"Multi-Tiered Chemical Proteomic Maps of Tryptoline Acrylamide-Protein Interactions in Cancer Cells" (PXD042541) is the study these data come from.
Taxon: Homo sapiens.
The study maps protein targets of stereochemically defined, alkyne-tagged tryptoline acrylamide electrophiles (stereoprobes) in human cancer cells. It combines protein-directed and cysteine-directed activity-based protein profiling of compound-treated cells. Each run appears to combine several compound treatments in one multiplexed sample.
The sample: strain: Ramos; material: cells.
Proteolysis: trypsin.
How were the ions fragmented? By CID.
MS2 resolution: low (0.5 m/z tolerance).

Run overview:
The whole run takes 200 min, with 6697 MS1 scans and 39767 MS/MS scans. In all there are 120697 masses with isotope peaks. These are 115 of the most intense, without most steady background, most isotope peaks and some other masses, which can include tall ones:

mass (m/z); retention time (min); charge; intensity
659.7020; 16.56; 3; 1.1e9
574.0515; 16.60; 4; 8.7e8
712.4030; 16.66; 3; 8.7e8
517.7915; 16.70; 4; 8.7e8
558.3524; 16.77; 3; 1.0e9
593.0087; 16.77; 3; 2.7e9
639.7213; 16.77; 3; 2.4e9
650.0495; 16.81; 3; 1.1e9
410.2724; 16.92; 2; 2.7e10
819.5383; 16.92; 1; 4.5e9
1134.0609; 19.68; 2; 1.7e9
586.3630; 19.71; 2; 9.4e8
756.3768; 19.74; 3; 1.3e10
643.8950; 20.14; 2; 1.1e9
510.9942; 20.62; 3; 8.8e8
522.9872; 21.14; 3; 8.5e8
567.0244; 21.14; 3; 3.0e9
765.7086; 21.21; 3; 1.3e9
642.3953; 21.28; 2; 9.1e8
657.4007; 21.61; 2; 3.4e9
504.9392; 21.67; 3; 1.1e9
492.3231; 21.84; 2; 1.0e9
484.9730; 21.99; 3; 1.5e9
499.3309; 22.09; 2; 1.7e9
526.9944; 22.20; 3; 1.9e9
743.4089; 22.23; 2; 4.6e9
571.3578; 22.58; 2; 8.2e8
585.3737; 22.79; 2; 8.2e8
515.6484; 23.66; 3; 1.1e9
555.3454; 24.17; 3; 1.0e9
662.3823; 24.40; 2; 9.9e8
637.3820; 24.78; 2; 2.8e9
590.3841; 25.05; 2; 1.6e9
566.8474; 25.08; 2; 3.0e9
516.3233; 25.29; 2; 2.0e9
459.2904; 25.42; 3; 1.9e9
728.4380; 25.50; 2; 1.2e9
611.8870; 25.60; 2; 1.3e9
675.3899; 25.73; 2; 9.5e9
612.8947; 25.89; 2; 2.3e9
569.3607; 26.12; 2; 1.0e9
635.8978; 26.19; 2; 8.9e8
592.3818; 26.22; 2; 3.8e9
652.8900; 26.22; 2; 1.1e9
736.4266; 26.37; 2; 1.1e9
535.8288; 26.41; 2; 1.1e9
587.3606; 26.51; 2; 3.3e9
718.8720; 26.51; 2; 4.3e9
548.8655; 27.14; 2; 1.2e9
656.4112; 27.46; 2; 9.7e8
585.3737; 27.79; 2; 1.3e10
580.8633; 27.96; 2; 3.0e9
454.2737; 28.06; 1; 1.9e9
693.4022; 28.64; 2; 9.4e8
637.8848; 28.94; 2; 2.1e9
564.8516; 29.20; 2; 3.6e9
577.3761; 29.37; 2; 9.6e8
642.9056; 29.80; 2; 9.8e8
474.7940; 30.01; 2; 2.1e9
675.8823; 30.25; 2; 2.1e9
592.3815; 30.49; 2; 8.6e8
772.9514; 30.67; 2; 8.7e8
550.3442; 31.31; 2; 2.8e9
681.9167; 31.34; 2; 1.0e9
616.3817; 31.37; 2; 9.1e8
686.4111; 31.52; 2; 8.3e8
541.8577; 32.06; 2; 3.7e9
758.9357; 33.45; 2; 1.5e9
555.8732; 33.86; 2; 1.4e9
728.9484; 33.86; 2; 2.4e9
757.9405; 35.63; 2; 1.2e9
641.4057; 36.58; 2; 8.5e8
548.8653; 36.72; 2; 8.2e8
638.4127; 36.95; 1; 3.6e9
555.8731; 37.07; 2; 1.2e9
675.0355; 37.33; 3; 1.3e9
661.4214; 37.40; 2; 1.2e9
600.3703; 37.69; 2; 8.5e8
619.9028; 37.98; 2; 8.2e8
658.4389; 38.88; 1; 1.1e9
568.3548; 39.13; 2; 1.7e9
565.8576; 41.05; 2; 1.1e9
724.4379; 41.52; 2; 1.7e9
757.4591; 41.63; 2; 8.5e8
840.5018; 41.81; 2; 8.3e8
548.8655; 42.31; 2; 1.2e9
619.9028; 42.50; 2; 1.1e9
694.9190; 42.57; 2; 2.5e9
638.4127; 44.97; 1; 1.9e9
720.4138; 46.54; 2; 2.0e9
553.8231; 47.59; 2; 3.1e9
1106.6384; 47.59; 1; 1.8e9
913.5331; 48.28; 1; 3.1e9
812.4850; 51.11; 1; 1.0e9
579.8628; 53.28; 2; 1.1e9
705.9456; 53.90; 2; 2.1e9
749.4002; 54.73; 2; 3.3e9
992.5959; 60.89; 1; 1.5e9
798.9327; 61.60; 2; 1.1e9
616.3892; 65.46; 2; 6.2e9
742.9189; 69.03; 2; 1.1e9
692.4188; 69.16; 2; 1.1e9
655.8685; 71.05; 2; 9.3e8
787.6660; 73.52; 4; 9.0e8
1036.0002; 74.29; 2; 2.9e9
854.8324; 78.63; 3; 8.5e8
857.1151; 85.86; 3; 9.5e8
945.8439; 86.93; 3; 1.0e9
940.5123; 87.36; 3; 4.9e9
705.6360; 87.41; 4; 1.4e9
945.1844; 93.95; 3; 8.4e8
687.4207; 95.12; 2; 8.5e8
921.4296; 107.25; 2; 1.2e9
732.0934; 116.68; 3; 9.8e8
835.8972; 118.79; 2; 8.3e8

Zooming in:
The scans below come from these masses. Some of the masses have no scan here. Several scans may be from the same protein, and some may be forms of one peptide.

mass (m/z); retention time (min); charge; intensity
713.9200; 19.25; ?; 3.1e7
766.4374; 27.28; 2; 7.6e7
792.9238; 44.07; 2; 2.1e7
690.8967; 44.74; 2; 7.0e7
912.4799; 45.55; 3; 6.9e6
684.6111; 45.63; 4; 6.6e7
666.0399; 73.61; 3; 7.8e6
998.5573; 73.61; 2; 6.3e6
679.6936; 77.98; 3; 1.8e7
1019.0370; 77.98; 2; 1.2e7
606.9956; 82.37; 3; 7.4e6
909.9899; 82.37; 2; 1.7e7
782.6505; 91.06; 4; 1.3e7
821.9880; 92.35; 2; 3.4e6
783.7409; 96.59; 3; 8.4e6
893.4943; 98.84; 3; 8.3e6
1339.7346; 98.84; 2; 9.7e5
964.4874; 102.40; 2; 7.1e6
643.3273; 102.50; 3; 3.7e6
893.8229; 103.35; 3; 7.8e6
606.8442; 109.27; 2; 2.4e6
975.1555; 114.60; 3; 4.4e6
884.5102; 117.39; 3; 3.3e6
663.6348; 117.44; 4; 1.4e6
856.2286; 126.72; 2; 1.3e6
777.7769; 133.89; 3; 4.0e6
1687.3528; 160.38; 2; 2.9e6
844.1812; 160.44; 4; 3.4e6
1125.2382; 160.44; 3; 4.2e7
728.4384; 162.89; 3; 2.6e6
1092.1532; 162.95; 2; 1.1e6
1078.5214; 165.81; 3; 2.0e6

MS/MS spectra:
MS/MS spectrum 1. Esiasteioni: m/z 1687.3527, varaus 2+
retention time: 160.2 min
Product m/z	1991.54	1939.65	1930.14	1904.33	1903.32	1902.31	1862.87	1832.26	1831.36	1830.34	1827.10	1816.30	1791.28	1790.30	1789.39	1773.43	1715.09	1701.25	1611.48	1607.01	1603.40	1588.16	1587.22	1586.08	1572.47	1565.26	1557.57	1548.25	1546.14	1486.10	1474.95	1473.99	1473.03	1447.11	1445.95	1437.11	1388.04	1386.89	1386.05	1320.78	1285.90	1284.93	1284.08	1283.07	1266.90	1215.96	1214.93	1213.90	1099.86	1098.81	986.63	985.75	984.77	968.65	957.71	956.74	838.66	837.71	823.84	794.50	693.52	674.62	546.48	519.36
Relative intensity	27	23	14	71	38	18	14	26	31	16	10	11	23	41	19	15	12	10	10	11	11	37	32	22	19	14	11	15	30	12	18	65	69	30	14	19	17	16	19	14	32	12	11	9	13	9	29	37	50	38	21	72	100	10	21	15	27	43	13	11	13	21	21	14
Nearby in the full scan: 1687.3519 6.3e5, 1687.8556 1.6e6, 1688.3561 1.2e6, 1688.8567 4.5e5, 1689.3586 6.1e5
Fragment matches:
y3 +LEK(+304.21)	693.52
y6 +FEE	1098.81
y7 +D	1213.90
y8 +A	1284.93
y9 +T	1386.05
y10 +S	1473.03
y11 +I	1586.08
b2 +(+304.21)-IQ	546.48
b3 +Q	674.62
b4 +Y	837.71
b5 +F	984.77
b9	1445.95
b13	1902.31
y8-H2O	1266.90
a5	956.74
b4 M+1	838.66
b5 M+1	985.75
y7 M+1	1214.93
y9 M+1	1386.89
y10 M+1	1473.99
Assignment: (+304.21)-IQQYFPSNYVEDISTADFEELEK(+304.21) (0.99)
Protein: 1-phosphatidylinositol 4,5-bisphosphate phosphodiesterase gamma-2 (PLCG2, P16885)

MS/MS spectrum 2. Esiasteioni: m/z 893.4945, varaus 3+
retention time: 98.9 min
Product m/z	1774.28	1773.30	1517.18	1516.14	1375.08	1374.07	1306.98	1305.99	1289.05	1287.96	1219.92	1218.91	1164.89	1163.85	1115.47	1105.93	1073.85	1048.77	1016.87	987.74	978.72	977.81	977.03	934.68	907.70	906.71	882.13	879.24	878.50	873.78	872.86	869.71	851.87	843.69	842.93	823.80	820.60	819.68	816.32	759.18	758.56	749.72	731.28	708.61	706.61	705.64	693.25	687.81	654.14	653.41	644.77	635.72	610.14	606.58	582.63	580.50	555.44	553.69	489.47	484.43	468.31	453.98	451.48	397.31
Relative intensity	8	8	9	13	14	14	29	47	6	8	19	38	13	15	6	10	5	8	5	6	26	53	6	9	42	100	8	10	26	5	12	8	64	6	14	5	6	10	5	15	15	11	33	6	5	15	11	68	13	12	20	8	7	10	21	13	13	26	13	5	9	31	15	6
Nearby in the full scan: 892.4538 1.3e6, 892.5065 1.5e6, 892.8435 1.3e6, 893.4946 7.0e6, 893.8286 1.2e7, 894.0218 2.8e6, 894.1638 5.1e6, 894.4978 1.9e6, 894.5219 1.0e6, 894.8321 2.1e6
Fragment matches:
y1 +K(+304.21)	451.48
y2 +E	580.50
y3 +Q	708.61
y5 +PT	906.71
y5²⁺	453.98
y6 +A	977.81
y7 +W	1163.85
y7²⁺	582.63
y9 +PI	1374.07
y9²⁺	687.81
y10²⁺ +S	731.28
y12²⁺ +GL	816.32
y15²⁺ +NDN	987.74
b3 +(+304.21)-TTV	606.58
b4 +V	705.64
b5 +N	819.68
b6 +D	934.68
b7 +N	1048.77
b8²⁺ +G	553.69
b9 +L	1218.91
b9²⁺	610.14
b10 +S	1305.99
b10²⁺	653.41
b12 +PI	1516.14
b12²⁺	758.56
b13²⁺ +W	851.87
b14 +A	1773.30
b10-H2O	1287.96
b10-H2O²⁺	644.77
b11-H2O²⁺	693.25
b12-H2O²⁺	749.72
b13-H2O²⁺	842.93
b2-H2O or y6²⁺	489.47
b18-H2O²⁺ or b8	1105.93
b4 M+1	706.61
b5 M+1	820.60
y5 M+1	907.70
y6 M+1	978.72
y7 M+1	1164.89
b9 M+1	1219.92
b10-H2O M+1	1289.05
b10 M+1	1306.98
y9 M+1	1375.08
b12 M+1	1517.18
b14 M+1	1774.28
Assignment: (+304.21)-TTVVNDNGLSPIWAPTQEK(+304.21) (0.99)
Protein: 1-phosphatidylinositol 4,5-bisphosphate phosphodiesterase gamma-2 (PLCG2, P16885)

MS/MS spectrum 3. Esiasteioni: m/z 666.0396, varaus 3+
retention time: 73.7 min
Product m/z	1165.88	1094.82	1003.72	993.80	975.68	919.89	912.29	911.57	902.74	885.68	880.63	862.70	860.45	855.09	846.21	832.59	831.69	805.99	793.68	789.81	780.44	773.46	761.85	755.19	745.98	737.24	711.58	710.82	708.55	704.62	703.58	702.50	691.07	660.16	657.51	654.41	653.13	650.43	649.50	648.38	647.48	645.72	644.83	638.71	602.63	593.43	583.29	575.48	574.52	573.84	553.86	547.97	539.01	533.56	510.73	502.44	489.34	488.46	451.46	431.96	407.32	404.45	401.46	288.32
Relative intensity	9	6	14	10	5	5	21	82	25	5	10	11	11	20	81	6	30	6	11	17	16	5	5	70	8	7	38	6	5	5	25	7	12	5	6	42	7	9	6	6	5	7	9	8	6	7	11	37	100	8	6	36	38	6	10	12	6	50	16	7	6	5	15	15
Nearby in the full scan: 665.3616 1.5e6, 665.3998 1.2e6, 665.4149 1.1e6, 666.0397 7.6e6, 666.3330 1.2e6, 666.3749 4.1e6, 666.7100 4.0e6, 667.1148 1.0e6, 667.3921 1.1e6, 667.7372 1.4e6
Fragment matches:
y2 +IR	288.32
y3 +L	401.46
y4 +S	488.46
y5 +S	575.48
y6 +Q	703.58
y7 +Q	831.69
y9 +TA	1003.72
y9²⁺	502.44
b1 +(+304.21)-V	404.45
b2 +E	533.56
b4 +PY	793.68
b5 +S	880.63
b6 +L	993.80
b7 +T	1094.82
b7²⁺	547.97
b8 +A	1165.88
b8²⁺	583.29
b9²⁺ +Q	647.48
b10²⁺ +Q	711.58
b11²⁺ +S	755.19
b13²⁺ +SL	855.09
b14²⁺ +I	911.57
b5-H2O	862.70
b6-H2O	975.68
b7-H2O²⁺	539.01
b8-H2O²⁺	574.52
b9-H2O²⁺	638.71
b10-H2O²⁺	702.50
b12-H2O²⁺	789.81
b13-H2O²⁺	846.21
y8 or b14-H2O²⁺	902.74
y4 M+1	489.34
y6 M+1	704.62
y7 M+1	832.59
Assignment: (+304.21)-VEPYSLTAQQSSLIR (0.99)
Protein: E3 ubiquitin-protein ligase UHRF1 (UHRF1, Q96T88)

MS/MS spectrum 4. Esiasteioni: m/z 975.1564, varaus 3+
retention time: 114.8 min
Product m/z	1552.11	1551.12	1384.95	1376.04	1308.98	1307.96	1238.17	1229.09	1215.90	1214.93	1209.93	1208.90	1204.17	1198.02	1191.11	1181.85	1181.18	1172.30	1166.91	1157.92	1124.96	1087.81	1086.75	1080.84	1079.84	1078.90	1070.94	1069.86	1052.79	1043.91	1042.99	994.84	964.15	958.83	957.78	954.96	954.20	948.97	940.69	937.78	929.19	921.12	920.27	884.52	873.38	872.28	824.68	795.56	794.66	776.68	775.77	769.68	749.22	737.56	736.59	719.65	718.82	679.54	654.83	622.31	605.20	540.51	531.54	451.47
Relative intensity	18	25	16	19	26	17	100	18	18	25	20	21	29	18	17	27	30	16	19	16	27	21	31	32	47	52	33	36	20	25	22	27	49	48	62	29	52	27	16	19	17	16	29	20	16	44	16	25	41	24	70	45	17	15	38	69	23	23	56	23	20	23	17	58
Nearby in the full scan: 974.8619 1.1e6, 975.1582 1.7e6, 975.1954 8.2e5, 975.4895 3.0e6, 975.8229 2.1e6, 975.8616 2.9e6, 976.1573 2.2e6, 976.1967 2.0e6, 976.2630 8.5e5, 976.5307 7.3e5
Fragment matches:
y1 +K(+304.21)	451.47
y3 +NN	679.54
y4 +D	794.66
y5 +Y	957.78
y6 +E	1086.75
y8 +GA	1214.93
b4	736.59
b8	1208.90
b8²⁺	605.20
b9 +V	1307.96
b11²⁺ +EI	775.77
y5-NH3	940.69
b4 M+1	737.56
y4 M+1	795.56
y5 M+1	958.83
y6 M+1	1087.81
y8 M+1	1215.90
Assignment: (+304.21)-SIAC(+57.02)PFVEVEIC(+57.02)GAEYDNNK(+304.21) (0.99)
Protein: 1-phosphatidylinositol 4,5-bisphosphate phosphodiesterase gamma-2 (PLCG2, P16885)

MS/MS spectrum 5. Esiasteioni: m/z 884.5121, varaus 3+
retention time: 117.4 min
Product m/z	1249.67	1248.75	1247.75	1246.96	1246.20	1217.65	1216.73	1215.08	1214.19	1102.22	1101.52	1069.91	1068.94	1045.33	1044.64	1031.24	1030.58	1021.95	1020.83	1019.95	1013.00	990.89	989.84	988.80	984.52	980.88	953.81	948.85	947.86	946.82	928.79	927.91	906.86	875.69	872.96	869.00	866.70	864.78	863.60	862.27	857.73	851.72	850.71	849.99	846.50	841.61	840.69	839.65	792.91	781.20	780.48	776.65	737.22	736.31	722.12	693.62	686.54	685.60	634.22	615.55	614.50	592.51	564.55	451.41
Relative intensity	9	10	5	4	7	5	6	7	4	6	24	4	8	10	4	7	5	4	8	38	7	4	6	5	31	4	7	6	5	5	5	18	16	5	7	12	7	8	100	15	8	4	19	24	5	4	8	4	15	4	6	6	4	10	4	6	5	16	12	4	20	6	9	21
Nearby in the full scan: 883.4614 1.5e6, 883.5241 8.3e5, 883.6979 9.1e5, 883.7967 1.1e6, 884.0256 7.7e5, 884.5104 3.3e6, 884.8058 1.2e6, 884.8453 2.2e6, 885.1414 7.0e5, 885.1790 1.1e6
Fragment matches:
y1 +K(+304.21)	451.41
y2 +I	564.55
y4 +M(+15.99)E	840.69
y5 +I	953.81
b3 +(+304.21)-TAD	592.51
b6²⁺ +K(+304.21)IE	634.22
b8²⁺ +GF	736.31
b9²⁺ +L	792.91
b10²⁺ +D	849.99
b11²⁺ +I	906.86
b14²⁺ +M(+15.99)EI	1101.52
b6-H2O	1248.75
y4 M+1	841.61
b6-H2O M+1	1249.67
Assignment: (+304.21)-TADK(+304.21)IEGFLDIM(+15.99)EIK(+304.21) (0.99)
Protein: 1-phosphatidylinositol 4,5-bisphosphate phosphodiesterase gamma-2 (PLCG2, P16885)

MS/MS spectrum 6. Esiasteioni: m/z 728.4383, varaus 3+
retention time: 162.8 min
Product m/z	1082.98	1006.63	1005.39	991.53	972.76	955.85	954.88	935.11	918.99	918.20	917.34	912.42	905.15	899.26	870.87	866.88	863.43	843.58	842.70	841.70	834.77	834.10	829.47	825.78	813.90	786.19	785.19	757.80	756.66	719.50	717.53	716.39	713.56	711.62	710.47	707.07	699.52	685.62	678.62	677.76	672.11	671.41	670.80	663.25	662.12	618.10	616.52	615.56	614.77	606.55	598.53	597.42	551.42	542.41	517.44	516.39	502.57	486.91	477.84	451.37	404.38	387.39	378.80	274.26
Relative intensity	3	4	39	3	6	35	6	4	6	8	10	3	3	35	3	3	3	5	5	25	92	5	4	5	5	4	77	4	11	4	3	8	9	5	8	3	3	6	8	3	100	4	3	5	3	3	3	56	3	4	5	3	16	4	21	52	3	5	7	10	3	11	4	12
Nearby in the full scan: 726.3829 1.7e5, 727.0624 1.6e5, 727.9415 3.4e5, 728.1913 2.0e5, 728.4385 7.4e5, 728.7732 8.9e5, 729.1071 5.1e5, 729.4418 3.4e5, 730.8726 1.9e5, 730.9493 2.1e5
Fragment matches:
y2 +VR	274.26
y3 +L	387.39
y4 +E	516.39
y5 +V	615.56
y7 +LL	841.70
y15²⁺	834.10
b1 +(+304.21)-V	404.38
b4 +IPA	685.62
b5 +A	756.66
b6 +S	843.58
b7 +E	972.76
b8²⁺ +E	551.42
b10²⁺ +QL	672.11
b12²⁺ +LL	785.19
b13²⁺ +V	834.77
b14²⁺ +E	899.26
b15²⁺ +L	955.85
b16²⁺ +V	1005.39
y5 M+1	616.52
b5 M+1	757.80
y7 M+1	842.70
Assignment: (+304.21)-VIPAASEEQLLLVELVR (0.99)
Protein: Protein DOP1A (DOP1A, Q5JWR5)

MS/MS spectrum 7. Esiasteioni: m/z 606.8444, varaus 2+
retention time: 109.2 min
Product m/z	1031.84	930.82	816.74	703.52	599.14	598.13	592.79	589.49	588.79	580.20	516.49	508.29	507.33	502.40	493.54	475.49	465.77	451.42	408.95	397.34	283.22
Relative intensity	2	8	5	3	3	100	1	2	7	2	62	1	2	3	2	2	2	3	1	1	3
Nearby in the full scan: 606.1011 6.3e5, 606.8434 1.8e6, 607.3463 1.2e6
Fragment matches:
y2 +TY	283.22
y3 +N	397.34
b2 +(+304.21)-GI	475.49
b3 +L	588.79
b4 +D	703.52
b5 +L	816.74
b6 +N	930.82
b7 +T	1031.84
precursor-H2O²⁺	598.13
Assignment: (+304.21)-GILDLNTY (0.99)
Protein: 1-phosphatidylinositol 4,5-bisphosphate phosphodiesterase gamma-2 (PLCG2, P16885)

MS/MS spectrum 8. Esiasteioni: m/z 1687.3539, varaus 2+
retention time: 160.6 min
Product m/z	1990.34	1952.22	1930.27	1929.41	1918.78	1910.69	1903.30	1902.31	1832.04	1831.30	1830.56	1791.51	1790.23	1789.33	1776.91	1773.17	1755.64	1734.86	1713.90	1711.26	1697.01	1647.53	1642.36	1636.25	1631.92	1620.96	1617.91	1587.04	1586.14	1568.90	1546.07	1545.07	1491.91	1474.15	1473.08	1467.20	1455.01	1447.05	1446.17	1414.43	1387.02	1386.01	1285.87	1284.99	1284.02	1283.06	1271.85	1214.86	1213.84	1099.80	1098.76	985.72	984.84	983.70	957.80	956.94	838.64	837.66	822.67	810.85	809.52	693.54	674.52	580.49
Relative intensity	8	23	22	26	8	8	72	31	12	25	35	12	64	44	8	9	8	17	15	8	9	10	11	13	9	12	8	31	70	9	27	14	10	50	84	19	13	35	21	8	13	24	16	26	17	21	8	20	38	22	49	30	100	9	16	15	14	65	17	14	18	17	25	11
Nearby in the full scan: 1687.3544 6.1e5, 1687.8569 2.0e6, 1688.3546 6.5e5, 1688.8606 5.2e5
The same precursor as scan 1 and at about the same time. Recurring here: scan 1's b13, y3, y6, y7, y8, y9, y10 and y11.
Fragment matches:
y2 +EK(+304.21)	580.49
y3 +L	693.54
y4 +E	822.67
y6 +FE	1098.76
y7 +D	1213.84
y8 +A	1284.99
y9 +T	1386.01
y10 +S	1473.08
y11 +I	1586.14
y14 +VED	1929.41
b3 +(+304.21)-IQQ	674.52
b4 +Y	837.66
b5 +F	984.84
b8 +PSN	1283.06
b9 +Y	1446.17
b10 +V	1545.07
b12 +ED	1789.33
b13 +I	1902.31
y10-H2O	1455.01
a5	956.94
b4 M+1	838.64
b5 M+1	985.72
y6 M+1	1099.80
y7 M+1	1214.86
b8 M+1	1284.02
y8 M+1	1285.87
y9 M+1	1387.02
y10 M+1	1474.15
y11 M+1	1587.04
y14 M+1	1930.27
Assignment: (+304.21)-IQQYFPSNYVEDISTADFEELEK(+304.21) (0.99)
Protein: 1-phosphatidylinositol 4,5-bisphosphate phosphodiesterase gamma-2 (PLCG2, P16885)

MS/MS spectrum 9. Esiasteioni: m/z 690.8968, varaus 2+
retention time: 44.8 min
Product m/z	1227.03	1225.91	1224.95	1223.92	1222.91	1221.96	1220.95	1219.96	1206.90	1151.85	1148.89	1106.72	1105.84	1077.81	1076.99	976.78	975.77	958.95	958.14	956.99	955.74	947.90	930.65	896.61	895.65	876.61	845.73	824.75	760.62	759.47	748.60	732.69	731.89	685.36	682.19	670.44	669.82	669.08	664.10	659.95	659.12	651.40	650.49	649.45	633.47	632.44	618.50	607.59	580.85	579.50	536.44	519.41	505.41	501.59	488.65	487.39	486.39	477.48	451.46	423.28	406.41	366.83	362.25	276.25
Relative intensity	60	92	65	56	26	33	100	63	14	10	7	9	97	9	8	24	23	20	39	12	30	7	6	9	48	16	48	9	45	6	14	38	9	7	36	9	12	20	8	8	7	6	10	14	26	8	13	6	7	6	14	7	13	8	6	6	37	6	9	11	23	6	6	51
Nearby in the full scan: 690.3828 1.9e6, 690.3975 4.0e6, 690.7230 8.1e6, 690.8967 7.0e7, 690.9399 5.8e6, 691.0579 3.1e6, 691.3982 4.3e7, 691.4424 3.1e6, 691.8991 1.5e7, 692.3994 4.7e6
Fragment matches:
y2 +TR	276.25
y4 +ME	536.44
y5 +I	649.45
y6 +V	748.60
y7 +Q	876.61
y8 +V	975.77
y8²⁺	488.65
b1 +(+304.21)-T	406.41
b2 +V	505.41
b3 +Q	633.47
b4 +V	732.69
b5 +I	845.73
b6 +M	976.78
b7 +E	1105.84
b8 +T	1206.90
y4-NH3	519.41
y5-NH3	632.44
a2	477.48
a7	1077.81
precursor-H2O²⁺	682.19
b7 M+1	1106.72
Assignment: (+304.21)-TVQVIMETR (0.99)
Protein: 1-phosphatidylinositol 4,5-bisphosphate phosphodiesterase gamma-2 (PLCG2, P16885)

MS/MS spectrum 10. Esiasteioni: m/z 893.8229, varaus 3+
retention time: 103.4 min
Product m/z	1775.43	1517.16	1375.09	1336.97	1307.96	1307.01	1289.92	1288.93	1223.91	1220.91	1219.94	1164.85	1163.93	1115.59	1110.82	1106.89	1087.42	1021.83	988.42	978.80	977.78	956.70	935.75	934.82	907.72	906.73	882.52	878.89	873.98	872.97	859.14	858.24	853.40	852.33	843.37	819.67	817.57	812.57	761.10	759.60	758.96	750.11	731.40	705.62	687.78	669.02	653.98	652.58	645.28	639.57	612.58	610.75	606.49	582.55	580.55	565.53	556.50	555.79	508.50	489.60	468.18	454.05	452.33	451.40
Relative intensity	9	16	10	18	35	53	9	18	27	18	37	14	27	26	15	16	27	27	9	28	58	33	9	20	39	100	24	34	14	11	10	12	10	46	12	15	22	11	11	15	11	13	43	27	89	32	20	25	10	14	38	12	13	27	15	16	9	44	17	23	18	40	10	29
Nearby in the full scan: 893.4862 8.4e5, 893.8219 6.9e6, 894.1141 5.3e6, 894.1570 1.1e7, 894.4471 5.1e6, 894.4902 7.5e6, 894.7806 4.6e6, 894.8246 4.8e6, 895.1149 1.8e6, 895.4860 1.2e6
Compared with scan 2, this peptide measures about 0.99 Da heavier. The peaks in common include scan 2's y2, y5, y5²⁺, y6, y7, y7²⁺, y9²⁺ and y10²⁺.
Fragment matches:
y1 +K(+304.21)	451.40
y2 +E	580.55
y5 +PTQ	906.73
y5²⁺	454.05
y6 +A	977.78
y7 +W	1163.93
y7²⁺	582.55
y9²⁺ +PI	687.78
y10²⁺ +S	731.40
y15²⁺	988.42
y17²⁺ +VV	1087.42
b3 +(+304.21)-TTV	606.49
b4 +V	705.62
b5 +N	819.67
b6 +D	934.82
b6²⁺	468.18
b8 +N(+0.98)G	1106.89
b9 +L	1219.94
b9²⁺	610.75
b10 +S	1307.01
b10²⁺	653.98
b12 +PI	1517.16
b12²⁺	758.96
b13²⁺ +W	852.33
b10-H2O	1288.93
b10-H2O²⁺	645.28
b12-H2O²⁺	750.11
b13-H2O²⁺	843.37
b14-H2O²⁺	878.89
a7	1021.83
y6²⁺ or b2-H2O	489.60
y1 M+1	452.33
y5 M+1	907.72
b6 M+1	935.75
y6 M+1	978.80
y7 M+1	1164.85
b9 M+1	1220.91
b10-H2O M+1	1289.92
b10 M+1	1307.96
Assignment: (+304.21)-TTVVNDN(+0.98)GLSPIWAPTQEK(+304.21) (0.70); alternatively (+304.21)-TTVVN(+0.98)DNGLSPIWAPTQEK(+304.21) (0.15); alternatively another sequence or form (0.15)
Protein: 1-phosphatidylinositol 4,5-bisphosphate phosphodiesterase gamma-2 (PLCG2, P16885)

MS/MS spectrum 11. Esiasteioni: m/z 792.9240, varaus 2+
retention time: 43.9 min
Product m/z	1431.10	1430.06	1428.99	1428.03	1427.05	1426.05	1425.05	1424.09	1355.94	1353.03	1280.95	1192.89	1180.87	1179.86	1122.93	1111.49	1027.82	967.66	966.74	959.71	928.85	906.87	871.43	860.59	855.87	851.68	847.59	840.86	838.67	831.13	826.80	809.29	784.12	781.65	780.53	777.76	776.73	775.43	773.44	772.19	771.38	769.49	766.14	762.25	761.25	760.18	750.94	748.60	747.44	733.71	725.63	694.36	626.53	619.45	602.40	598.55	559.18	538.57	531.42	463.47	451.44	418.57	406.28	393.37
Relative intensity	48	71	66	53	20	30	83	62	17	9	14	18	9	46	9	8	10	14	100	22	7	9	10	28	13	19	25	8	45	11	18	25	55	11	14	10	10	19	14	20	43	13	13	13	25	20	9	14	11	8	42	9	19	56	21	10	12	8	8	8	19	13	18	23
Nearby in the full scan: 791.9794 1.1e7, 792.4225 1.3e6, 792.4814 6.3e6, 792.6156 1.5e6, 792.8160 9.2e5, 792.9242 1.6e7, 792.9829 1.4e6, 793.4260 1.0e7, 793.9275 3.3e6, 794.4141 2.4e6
Fragment matches:
y3 +SMR	393.37
y5 +PE	619.45
y6 +Q	747.44
y7 +L	860.59
y8 +V	959.71
y10 +GY	1179.86
b1 +(+304.21)-T	406.28
b2 +G	463.47
b3 +Y	626.53
b4 +V	725.63
b5 +L	838.67
b6 +Q	966.74
b8 +PE	1192.89
y5-NH3	602.40
a3	598.55
precursor-H2O²⁺	784.12
b6 M+1	967.66
y10 M+1	1180.87
Assignment: (+304.21)-TGYVLQPESMR (0.99)
Protein: 1-phosphatidylinositol 4,5-bisphosphate phosphodiesterase gamma-2 (PLCG2, P16885)

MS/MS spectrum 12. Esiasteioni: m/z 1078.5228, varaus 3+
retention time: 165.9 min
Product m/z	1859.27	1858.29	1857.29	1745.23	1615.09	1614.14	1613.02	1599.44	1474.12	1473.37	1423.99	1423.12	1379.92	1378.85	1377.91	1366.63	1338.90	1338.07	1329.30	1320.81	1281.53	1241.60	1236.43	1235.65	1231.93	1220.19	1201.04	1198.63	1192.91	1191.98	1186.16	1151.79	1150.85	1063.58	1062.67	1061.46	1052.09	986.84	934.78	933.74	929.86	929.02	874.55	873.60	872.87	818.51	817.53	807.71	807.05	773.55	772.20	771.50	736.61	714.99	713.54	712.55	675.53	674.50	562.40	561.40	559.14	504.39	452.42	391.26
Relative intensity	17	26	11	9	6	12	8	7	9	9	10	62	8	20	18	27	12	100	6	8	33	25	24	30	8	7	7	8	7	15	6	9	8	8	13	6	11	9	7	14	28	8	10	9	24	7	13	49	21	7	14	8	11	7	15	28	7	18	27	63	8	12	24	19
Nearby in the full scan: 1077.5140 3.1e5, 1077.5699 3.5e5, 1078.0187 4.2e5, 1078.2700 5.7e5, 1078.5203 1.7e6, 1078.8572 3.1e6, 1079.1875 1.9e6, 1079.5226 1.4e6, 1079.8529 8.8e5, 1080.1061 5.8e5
Fragment matches:
y3 +TDR	391.26
y4 +L	504.39
y5 +G	561.40
y6 +L	674.50
y7 +V	773.55
y8 +C(+57.02)	933.74
y9 +E	1062.67
y11 +EE	1320.81
b1 +(+304.21)-F	452.42
b3 +PY	712.55
b7	1198.63
b9²⁺ +TE	714.99
b10²⁺ +L	771.50
b11 +A	1613.02
b11²⁺	807.05
b12²⁺ +M	872.87
b13²⁺ +I	929.02
y5 M+1	562.40
y6 M+1	675.53
b3 M+1	713.54
y8 M+1	934.78
y9 M+1	1063.58
Assignment: (+304.21)-FPYPC(+57.02)TQTELAMIGEEEC(+57.02)VLGLTDR (0.99)
Protein: Elongator complex protein 1 (ELP1, O95163)

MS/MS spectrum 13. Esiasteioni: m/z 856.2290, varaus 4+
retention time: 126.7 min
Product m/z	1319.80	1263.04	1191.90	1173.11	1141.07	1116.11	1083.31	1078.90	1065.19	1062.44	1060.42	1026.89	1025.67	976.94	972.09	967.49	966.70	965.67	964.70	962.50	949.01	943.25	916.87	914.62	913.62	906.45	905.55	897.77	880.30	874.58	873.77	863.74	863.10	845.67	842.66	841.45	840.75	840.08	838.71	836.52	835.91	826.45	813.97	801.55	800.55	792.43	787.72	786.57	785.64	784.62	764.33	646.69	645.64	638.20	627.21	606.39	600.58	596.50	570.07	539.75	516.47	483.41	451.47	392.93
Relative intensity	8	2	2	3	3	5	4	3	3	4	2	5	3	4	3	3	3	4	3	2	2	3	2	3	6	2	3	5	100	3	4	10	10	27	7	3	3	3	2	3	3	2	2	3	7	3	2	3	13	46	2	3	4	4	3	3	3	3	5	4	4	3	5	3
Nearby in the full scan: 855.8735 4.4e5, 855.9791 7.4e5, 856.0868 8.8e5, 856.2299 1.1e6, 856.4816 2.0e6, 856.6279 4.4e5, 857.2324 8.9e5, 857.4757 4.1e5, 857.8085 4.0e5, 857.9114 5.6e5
Fragment matches:
y5	600.58
y7 +PS	784.62
y8 +L	897.77
y9 +Q	1025.67
y15²⁺	800.55
y17²⁺ +K(+304.21)P	1065.19
b6	965.67
b8 +LL	1191.90
b10²⁺ +TK(+304.21)	863.10
b13²⁺ +PTE	1026.89
b14²⁺ +A	1062.44
y7 M+1	785.64
b6 M+1	966.70
Assignment: (+304.21)-EVFGDLLLTK(+304.21)PTEASADQLPSPSQLR as its M+1 isotope (0.98)
Protein: 1-phosphatidylinositol 4,5-bisphosphate phosphodiesterase gamma-2 (PLCG2, P16885)

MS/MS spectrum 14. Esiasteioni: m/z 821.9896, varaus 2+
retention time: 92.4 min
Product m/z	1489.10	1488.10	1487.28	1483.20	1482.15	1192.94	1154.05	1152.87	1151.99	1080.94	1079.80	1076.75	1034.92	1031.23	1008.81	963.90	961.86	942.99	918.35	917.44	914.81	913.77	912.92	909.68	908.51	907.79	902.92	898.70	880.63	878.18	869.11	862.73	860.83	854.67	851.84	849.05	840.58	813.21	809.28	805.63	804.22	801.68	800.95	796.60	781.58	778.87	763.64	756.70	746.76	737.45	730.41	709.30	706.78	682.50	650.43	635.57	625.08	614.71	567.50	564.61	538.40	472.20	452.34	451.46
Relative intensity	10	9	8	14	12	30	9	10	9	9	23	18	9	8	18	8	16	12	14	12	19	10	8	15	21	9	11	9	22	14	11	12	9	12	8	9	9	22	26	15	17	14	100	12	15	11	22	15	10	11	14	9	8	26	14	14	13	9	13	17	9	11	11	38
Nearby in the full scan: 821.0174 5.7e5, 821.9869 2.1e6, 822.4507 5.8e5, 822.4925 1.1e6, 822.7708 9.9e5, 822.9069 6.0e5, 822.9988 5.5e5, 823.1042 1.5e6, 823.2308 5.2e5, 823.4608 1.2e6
Fragment matches:
y1 +K(+304.21)	451.46
y2 +I	564.61
y3 +A	635.57
y4 +Q	763.64
y5 +V	862.73
y6 +V	961.86
y7 +D	1076.75
b2 +(+304.21)-FD	567.50
b3 +D	682.50
b4 +V	781.58
b5 +V	880.63
b6 +Q	1008.81
b7 +A	1079.80
b8 +I	1192.94
precursor-H2O²⁺	813.21
y1 M+1	452.34
b7 M+1	1080.94
Assignment: (+304.21)-FDDVVQAIK(+304.21) (0.99)
Protein: 1-phosphatidylinositol 4,5-bisphosphate phosphodiesterase gamma-2 (PLCG2, P16885)

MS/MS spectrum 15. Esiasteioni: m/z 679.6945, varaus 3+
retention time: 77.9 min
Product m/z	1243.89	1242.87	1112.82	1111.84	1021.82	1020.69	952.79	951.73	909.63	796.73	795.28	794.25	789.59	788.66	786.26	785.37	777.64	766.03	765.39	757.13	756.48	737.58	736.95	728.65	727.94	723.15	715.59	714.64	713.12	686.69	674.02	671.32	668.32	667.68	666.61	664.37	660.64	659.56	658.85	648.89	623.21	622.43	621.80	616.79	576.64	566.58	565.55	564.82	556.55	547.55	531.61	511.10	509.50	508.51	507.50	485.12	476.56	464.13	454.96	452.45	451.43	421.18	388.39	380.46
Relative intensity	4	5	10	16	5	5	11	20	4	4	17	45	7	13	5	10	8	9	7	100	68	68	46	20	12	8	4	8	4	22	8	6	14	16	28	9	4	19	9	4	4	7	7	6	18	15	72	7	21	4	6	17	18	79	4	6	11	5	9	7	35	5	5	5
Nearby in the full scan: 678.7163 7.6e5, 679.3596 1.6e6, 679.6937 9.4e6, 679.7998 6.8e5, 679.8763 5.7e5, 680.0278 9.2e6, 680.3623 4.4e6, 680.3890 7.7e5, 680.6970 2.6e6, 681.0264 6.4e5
Fragment matches:
y1 +K(+304.21)	451.43
y2 +G	508.51
y3 +G	565.55
y4 +T	666.61
y6²⁺ +ME	464.13
b2 +(+304.21)-LL	531.61
b3 +Q	659.56
b4 +E	788.66
b5 +Y	951.73
b5²⁺	476.56
b6 +C(+57.02)	1111.84
b6²⁺	556.55
b7 +M	1242.87
b8²⁺ +E	686.69
b9²⁺ +T	736.95
b11²⁺ +GG	794.25
y5-H2O	777.64
y6-NH3	909.63
y6-H2O²⁺	454.96
b9-H2O²⁺	727.94
b10-H2O²⁺	756.48
precursor-H2O³⁺	674.02
y1 M+1	452.45
y2 M+1	509.50
y3 M+1	566.58
b3 M+1	660.64
y4 M+1	667.68
b4 M+1	789.59
b5 M+1	952.79
b6 M+1	1112.82
b7 M+1	1243.89
Assignment: (+304.21)-LLQEYC(+57.02)METGGK(+304.21) (0.99)
Protein: 1-phosphatidylinositol 4,5-bisphosphate phosphodiesterase gamma-2 (PLCG2, P16885)

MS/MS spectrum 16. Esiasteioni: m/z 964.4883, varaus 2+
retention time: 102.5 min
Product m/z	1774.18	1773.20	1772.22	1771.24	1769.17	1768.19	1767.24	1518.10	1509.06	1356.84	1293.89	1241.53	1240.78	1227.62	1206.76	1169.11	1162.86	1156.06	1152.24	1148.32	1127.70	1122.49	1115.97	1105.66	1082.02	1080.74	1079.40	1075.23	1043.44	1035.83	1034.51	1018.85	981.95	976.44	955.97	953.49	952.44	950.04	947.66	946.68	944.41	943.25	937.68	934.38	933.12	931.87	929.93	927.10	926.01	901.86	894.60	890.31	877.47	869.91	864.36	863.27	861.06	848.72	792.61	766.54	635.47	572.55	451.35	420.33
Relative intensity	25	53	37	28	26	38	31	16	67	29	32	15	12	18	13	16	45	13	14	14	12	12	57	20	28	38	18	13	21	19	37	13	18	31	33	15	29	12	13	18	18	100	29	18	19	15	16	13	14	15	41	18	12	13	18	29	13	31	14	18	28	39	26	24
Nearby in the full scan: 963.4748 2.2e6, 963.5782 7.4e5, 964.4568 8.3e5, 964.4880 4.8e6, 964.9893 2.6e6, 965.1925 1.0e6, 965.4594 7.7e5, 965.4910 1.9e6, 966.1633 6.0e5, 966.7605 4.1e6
Fragment matches:
y5	572.55
y7 +FE	848.72
y9 +AW	1105.66
y10 +G	1162.86
y11 +M	1293.89
y13 +TN	1509.06
b1 +(+304.21)-D	420.33
b3 +TN	635.47
b4 +M	766.54
b6 +GA	894.60
b7 +W	1080.74
b9 +FE	1356.84
precursor-H2O²⁺	955.97
Assignment: (+304.21)-DTNMGAWFEAQVVR (0.99)
Protein: E3 ubiquitin-protein ligase UHRF1 (UHRF1, Q96T88)

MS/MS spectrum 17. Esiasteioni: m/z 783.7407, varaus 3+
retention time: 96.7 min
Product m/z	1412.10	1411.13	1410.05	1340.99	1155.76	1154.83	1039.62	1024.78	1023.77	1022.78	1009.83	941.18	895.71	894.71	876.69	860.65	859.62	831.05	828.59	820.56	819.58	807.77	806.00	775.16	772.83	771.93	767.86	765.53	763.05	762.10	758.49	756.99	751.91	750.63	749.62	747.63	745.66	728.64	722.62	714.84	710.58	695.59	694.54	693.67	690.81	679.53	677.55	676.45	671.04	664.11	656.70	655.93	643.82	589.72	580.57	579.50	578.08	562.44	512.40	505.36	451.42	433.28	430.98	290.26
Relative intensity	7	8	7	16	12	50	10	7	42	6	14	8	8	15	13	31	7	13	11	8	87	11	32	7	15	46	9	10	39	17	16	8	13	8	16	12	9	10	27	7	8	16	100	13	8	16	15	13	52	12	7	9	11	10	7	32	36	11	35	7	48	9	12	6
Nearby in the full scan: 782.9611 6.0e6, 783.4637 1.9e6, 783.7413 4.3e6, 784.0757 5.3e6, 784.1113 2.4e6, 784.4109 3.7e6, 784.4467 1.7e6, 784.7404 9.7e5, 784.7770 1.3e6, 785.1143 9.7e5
Fragment matches:
y1 +K(+304.21)	451.42
y2 +Q	579.50
y2²⁺	290.26
y3 +D	694.54
y4 +I	807.77
y5 +S	894.71
y6 +D	1009.83
y6²⁺	505.36
y8²⁺ +MW	664.11
y9²⁺ +Y	745.66
b4	747.63
b5 +L	860.65
b6 +Y	1023.77
b6²⁺	512.40
b7 +M	1154.83
b7²⁺	578.08
b8 +W	1340.99
b8²⁺	671.04
b9²⁺ +D	728.64
b10²⁺ +S	771.93
b11²⁺ +I	828.59
y2-NH3	562.44
y3-NH3	677.55
y5-H2O	876.69
y7-H2O²⁺	589.72
b10-H2O²⁺	763.05
b11-H2O²⁺	819.58
b13-H2O²⁺	941.18
b1 or y1-H2O	433.28
y2 M+1	580.57
y3 M+1	695.59
y5 M+1	895.71
b6 M+1	1024.78
b7 M+1	1155.76
Assignment: (+304.21)-QQGELYMWDSIDQK(+304.21) (0.99)
Protein: 1-phosphatidylinositol 4,5-bisphosphate phosphodiesterase gamma-2 (PLCG2, P16885)

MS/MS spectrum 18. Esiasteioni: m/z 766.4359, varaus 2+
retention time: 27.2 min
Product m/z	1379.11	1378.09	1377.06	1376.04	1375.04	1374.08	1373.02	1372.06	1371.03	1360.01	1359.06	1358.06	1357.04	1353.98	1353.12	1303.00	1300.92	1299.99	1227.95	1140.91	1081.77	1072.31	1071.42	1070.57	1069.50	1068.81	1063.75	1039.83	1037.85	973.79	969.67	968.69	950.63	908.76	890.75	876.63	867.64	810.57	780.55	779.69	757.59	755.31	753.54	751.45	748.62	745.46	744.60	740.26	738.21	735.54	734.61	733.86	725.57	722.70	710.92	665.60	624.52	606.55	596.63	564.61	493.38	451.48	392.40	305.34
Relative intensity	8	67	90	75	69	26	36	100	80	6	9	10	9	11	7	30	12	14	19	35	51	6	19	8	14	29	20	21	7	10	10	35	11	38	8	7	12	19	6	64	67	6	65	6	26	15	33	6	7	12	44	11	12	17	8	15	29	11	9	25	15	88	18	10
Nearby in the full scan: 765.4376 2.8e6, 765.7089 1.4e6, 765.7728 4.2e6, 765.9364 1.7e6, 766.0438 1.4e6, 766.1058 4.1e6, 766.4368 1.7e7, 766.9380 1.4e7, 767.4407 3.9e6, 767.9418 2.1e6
Fragment matches:
y1 +K(+304.21)	451.48
y2 +L	564.61
y3 +T	665.60
y4 +G	722.70
y5 +G	779.69
y6 +E	908.76
y7 +M	1039.83
y8 +T	1140.91
b1 +(+304.21)-S	392.40
b2 +T	493.38
b3 +M	624.52
b4 +E	753.54
b5 +G	810.57
b6 +G	867.64
b7 +T	968.69
b8 +L	1081.77
y6-H2O	890.75
b3-H2O	606.55
b7-H2O	950.63
b8-H2O	1063.75
a3	596.63
a4	725.57
precursor-H2O²⁺	757.59
y5 M+1	780.55
b7 M+1	969.67
Assignment: (+304.21)-STMEGGTLK(+304.21) (0.99)
Protein: 1-phosphatidylinositol 4,5-bisphosphate phosphodiesterase gamma-2 (PLCG2, P16885)

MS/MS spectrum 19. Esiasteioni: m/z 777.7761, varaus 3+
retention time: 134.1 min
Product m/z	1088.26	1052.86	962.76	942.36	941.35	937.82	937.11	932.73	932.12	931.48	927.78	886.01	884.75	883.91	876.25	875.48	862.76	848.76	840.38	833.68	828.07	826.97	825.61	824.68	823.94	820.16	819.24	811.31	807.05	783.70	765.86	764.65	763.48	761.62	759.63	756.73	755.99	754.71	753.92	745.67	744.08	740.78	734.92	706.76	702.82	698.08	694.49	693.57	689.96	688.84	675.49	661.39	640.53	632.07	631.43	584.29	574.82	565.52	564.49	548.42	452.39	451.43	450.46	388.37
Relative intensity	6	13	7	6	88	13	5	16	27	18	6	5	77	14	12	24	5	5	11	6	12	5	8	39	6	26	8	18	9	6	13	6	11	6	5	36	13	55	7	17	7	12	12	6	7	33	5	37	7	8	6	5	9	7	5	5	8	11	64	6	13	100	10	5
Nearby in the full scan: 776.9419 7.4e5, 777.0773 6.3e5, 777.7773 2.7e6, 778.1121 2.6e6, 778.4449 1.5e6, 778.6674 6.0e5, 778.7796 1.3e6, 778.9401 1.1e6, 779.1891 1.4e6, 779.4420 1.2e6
Relative to scan 5, the neutral mass is about 320.21 Da lighter. Shared peaks include that scan's y1 and y2. Shifted by that mass, divided by the ion's charge: scan 5's b14²⁺ to 941.35.
Fragment matches:
y1 +K(+304.21)	451.43
y2 +I	564.49
y3 +E	693.57
y4 +M	824.68
y5 +I	937.82
y6 +D	1052.86
b5	833.68
b6 +E	962.76
b9²⁺ +GFL	640.53
b10²⁺ +D	698.08
b11²⁺ +I	754.71
b12²⁺ +M	820.16
b13²⁺ +E	884.75
b14²⁺ +I	941.35
y3-H2O	675.49
b11-H2O²⁺	745.67
b12-H2O²⁺	811.31
b14-H2O²⁺	932.12
y1 M+1	452.39
y2 M+1	565.52
y3 M+1	694.49
y4 M+1	825.61
Assignment: TADK(+304.21)IEGFLDIMEIK(+304.21) (0.99)
Protein: 1-phosphatidylinositol 4,5-bisphosphate phosphodiesterase gamma-2 (PLCG2, P16885)

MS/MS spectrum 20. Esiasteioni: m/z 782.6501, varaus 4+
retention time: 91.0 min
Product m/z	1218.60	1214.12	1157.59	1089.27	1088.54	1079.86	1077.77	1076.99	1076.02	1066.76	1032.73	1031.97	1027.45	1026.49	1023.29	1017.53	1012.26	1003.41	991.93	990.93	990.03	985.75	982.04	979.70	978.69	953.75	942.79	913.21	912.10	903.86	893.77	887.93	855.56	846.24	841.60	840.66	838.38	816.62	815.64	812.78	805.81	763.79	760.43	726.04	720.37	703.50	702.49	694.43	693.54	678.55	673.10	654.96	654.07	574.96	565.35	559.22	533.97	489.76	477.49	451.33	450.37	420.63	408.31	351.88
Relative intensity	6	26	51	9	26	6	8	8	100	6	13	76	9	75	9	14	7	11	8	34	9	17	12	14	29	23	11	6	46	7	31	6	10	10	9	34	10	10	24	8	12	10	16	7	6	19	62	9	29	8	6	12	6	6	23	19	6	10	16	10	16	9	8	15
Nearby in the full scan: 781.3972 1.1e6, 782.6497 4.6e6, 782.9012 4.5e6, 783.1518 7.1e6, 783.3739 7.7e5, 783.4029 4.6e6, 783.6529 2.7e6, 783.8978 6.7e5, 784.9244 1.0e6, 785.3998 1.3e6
Fragment matches:
y3 +FQR	450.37
y4 +D	565.35
y5 +H	702.49
y5²⁺	351.88
y6 +L	815.64
y6²⁺	408.31
y7 +Y	978.69
y8 +V	1077.77
y9²⁺ +A	574.96
y11²⁺ +AS	654.07
y14²⁺ +RPD	838.38
y14³⁺	559.22
y17²⁺ +NTD	1003.41
y18²⁺ +G	1031.97
y19³⁺ +L	726.04
y20³⁺ +I	763.79
y24³⁺	903.86
b4	693.54
b5 +F	840.66
b6 +I	953.75
b7 +L	1066.76
b7²⁺	533.97
b12²⁺	805.81
b16²⁺	990.93
b17²⁺ +A	1026.49
b18²⁺ +V	1076.02
b19²⁺ +Y	1157.59
b20²⁺ +L	1214.12
b21³⁺ +H	855.56
b22³⁺ +D	893.77
b4 M+1	694.43
y5 M+1	703.50
y6 M+1	816.62
b5 M+1	841.60
y7 M+1	979.70
Assignment: (+304.21)-DSSVFILGNTDRPDASAVYLHDFQR (0.99)
Protein: 1-phosphatidylinositol 4,5-bisphosphate phosphodiesterase gamma-2 (PLCG2, P16885)

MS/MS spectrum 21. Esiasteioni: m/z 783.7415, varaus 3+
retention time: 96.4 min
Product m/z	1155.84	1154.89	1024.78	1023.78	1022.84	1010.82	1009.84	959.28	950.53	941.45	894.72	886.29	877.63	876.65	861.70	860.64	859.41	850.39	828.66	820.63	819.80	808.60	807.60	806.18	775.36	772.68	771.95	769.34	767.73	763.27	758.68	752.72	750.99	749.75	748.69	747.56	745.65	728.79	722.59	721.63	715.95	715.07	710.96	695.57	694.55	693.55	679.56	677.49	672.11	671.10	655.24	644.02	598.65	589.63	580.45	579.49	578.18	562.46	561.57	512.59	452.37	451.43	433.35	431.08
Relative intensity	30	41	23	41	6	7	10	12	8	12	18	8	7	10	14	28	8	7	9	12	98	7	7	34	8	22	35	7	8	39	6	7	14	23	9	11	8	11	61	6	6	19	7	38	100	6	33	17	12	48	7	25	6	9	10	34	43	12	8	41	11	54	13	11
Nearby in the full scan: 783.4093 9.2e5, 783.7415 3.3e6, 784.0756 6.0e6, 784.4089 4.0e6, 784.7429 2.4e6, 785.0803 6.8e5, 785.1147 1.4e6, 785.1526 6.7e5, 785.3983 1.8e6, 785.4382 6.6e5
The same precursor as scan 17 and at about the same time. Shared peaks include scan 17's b10²⁺, b11²⁺, y1, y2, y3, y4, y5 and y9²⁺.
Fragment matches:
y1 +K(+304.21)	451.43
y2 +Q	579.49
y3 +D	694.55
y4 +I	807.60
y5 +S	894.72
y7²⁺ +WD	598.65
y9²⁺ +YM	745.65
y13²⁺	959.28
b1 +(+304.21)-Q	433.35
b4 +QGE	747.56
b5 +L	860.64
b5²⁺	431.08
b6 +Y	1023.78
b7²⁺ +M	578.18
b8²⁺ +W	671.10
b9²⁺ +D	728.79
b10²⁺ +S	771.95
b11²⁺ +I	828.66
y2-NH3	562.46
y3-NH3	677.49
y5-H2O	876.65
y7-H2O²⁺	589.63
b10-H2O²⁺	763.27
b11-H2O²⁺	819.80
b2 or y2-H2O	561.57
y1 M+1	452.37
y2 M+1	580.45
y3 M+1	695.57
b5 M+1	861.70
b6 M+1	1024.78
Assignment: (+304.21)-QQGELYMWDSIDQK(+304.21) (0.99)
Protein: 1-phosphatidylinositol 4,5-bisphosphate phosphodiesterase gamma-2 (PLCG2, P16885)

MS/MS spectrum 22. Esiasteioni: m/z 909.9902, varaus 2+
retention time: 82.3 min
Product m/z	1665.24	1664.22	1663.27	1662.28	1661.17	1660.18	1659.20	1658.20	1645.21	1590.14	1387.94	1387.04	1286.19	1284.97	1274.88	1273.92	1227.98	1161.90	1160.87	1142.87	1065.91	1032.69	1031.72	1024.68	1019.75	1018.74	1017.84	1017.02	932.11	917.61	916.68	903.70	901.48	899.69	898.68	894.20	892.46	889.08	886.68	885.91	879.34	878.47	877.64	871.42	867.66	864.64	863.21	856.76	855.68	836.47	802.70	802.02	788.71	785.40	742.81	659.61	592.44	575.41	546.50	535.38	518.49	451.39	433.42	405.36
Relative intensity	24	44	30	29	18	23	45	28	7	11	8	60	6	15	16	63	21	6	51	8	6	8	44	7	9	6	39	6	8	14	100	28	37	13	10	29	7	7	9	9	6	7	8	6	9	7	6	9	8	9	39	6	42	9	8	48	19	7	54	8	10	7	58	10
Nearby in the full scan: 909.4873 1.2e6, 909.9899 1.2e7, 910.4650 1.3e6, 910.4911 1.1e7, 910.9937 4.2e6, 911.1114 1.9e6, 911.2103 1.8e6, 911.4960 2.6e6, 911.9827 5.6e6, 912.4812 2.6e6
Fragment matches:
y4	535.38
y5 +G	592.44
y7 +PL	802.70
y8 +N	916.68
y9 +D	1031.72
y10 +E	1160.87
y11 +I	1273.92
y12 +I	1387.04
b1 +(+304.21)-Q	433.42
b2 +I	546.50
b3 +I	659.61
b4 +E	788.71
b5 +D	903.70
b6 +N	1017.84
b8 +PL	1227.98
b9 +G	1284.97
b12 +SLC(+57.02)	1645.21
y5-NH3	575.41
y8-H2O	898.68
y8-NH3	899.69
y10-H2O	1142.87
a1	405.36
a2 or y4-NH3	518.49
precursor-H2O²⁺	901.48
y8 M+1	917.61
b6 M+1	1018.74
y9 M+1	1032.69
y10 M+1	1161.90
y11 M+1	1274.88
y12 M+1	1387.94
Assignment: (+304.21)-QIIEDNPLGSLC(+57.02)R (0.99)
Protein: 1-phosphatidylinositol 4,5-bisphosphate phosphodiesterase gamma-2 (PLCG2, P16885)

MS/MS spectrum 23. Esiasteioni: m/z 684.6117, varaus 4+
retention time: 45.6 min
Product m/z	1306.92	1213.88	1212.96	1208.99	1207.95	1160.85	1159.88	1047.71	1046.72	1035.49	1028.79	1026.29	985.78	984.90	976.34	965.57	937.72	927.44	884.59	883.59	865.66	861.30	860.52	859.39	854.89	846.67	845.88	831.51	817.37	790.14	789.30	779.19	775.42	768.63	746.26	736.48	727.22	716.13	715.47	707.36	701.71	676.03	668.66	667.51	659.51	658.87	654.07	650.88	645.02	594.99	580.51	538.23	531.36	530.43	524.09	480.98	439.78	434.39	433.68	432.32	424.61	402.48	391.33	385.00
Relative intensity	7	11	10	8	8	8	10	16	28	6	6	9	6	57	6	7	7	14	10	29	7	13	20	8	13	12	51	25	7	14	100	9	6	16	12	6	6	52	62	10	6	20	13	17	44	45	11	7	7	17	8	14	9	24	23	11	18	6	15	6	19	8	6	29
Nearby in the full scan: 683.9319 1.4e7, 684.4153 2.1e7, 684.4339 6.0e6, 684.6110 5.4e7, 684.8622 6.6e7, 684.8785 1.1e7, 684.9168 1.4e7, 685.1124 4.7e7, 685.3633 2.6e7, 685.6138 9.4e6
Fragment matches:
y3 +NLR	402.48
y4 +Q	530.43
y5 +H	667.51
y6 +T	768.63
y6²⁺	385.00
y7 +D	883.59
y8²⁺ +Y	524.09
y9²⁺ +L	580.51
y10 +F	1306.92
y10²⁺	654.07
y13²⁺ +NQL	831.51
b4²⁺	424.61
b5²⁺ +L	480.98
b7²⁺ +NN	594.99
b8²⁺ +Q	658.87
b9²⁺ +L	715.47
b10²⁺ +F	789.30
b11²⁺ +L	845.88
b12²⁺ +Y	927.44
b13²⁺ +D	984.90
b16³⁺ +THQ	779.19
b18³⁺ +NL	854.89
y7-H2O	865.66
y10-H2O²⁺	645.02
b14-H2O²⁺	1026.29
y8 or a6	1046.72
y4 M+1	531.36
y7 M+1	884.59
Assignment: (+304.21)-RQEELNNQLFLYDTHQNLR (0.99)
Protein: 1-phosphatidylinositol 4,5-bisphosphate phosphodiesterase gamma-2 (PLCG2, P16885)

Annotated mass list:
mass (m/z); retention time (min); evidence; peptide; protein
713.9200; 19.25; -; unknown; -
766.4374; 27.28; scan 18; (+304.21)-STMEGGTLK(+304.21); PLCG2
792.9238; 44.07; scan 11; (+304.21)-TGYVLQPESMR; PLCG2
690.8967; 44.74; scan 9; (+304.21)-TVQVIMETR; PLCG2
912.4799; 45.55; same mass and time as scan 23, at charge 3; (+304.21)-RQEELNNQLFLYDTHQNLR; PLCG2
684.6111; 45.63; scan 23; (+304.21)-RQEELNNQLFLYDTHQNLR; PLCG2
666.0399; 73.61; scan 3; (+304.21)-VEPYSLTAQQSSLIR; UHRF1
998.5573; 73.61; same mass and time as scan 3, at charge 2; (+304.21)-VEPYSLTAQQSSLIR; UHRF1
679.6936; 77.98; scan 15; (+304.21)-LLQEYC(+57.02)METGGK(+304.21); PLCG2
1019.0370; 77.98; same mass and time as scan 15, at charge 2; (+304.21)-LLQEYC(+57.02)METGGK(+304.21); PLCG2
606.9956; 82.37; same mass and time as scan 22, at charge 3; (+304.21)-QIIEDNPLGSLC(+57.02)R; PLCG2
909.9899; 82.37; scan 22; (+304.21)-QIIEDNPLGSLC(+57.02)R; PLCG2
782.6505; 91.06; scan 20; (+304.21)-DSSVFILGNTDRPDASAVYLHDFQR; PLCG2
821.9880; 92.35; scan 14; (+304.21)-FDDVVQAIK(+304.21); PLCG2
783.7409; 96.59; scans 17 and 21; (+304.21)-QQGELYMWDSIDQK(+304.21); PLCG2
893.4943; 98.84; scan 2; (+304.21)-TTVVNDNGLSPIWAPTQEK(+304.21); PLCG2
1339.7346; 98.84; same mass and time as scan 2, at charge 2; (+304.21)-TTVVNDNGLSPIWAPTQEK(+304.21); PLCG2
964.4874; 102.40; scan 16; (+304.21)-DTNMGAWFEAQVVR; UHRF1
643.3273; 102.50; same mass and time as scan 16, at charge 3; (+304.21)-DTNMGAWFEAQVVR; UHRF1
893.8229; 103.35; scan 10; (+304.21)-TTVVNDN(+0.98)GLSPIWAPTQEK(+304.21) (site uncertain); PLCG2
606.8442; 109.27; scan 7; (+304.21)-GILDLNTY; PLCG2
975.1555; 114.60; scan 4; (+304.21)-SIAC(+57.02)PFVEVEIC(+57.02)GAEYDNNK(+304.21); PLCG2
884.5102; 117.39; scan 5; (+304.21)-TADK(+304.21)IEGFLDIM(+15.99)EIK(+304.21); PLCG2
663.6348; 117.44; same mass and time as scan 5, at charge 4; (+304.21)-TADK(+304.21)IEGFLDIM(+15.99)EIK(+304.21); PLCG2
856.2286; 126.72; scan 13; (+304.21)-EVFGDLLLTK(+304.21)PTEASADQLPSPSQLR as its M+1 isotope; PLCG2
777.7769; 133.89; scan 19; TADK(+304.21)IEGFLDIMEIK(+304.21); PLCG2
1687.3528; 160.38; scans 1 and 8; (+304.21)-IQQYFPSNYVEDISTADFEELEK(+304.21); PLCG2
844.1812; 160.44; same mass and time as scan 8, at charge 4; (+304.21)-IQQYFPSNYVEDISTADFEELEK(+304.21); PLCG2
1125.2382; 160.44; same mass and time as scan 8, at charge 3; (+304.21)-IQQYFPSNYVEDISTADFEELEK(+304.21); PLCG2
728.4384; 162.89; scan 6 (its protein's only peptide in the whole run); (+304.21)-VIPAASEEQLLLVELVR; DOP1A (rests on one peptide)
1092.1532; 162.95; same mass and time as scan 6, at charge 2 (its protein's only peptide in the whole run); (+304.21)-VIPAASEEQLLLVELVR; DOP1A (rests on one peptide)
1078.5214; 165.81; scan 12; (+304.21)-FPYPC(+57.02)TQTELAMIGEEEC(+57.02)VLGLTDR; ELP1

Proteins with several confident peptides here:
- Scans 1, 2, 4, 5, 7, 8, 9, 10, 11, 13, 14, 15, 17, 18, 19, 20, 21, 22 and 23: 15 peptides of 1-phosphatidylinositol 4,5-bisphosphate phosphodiesterase gamma-2 (PLCG2, P16885). These scans cover residues 42-50, 57-71, 224-248, 382-390, 423-448, 477-490, 546-557, 590-598, 815-858, 1034-1044, 1079-1098, 1101-1119 and 1206-1224 of its 1265 residues.
- Scans 3 and 16: 2 peptides of E3 ubiquitin-protein ligase UHRF1 (UHRF1, Q96T88). These scans cover residues 145-158 and 671-685 of its 793 residues.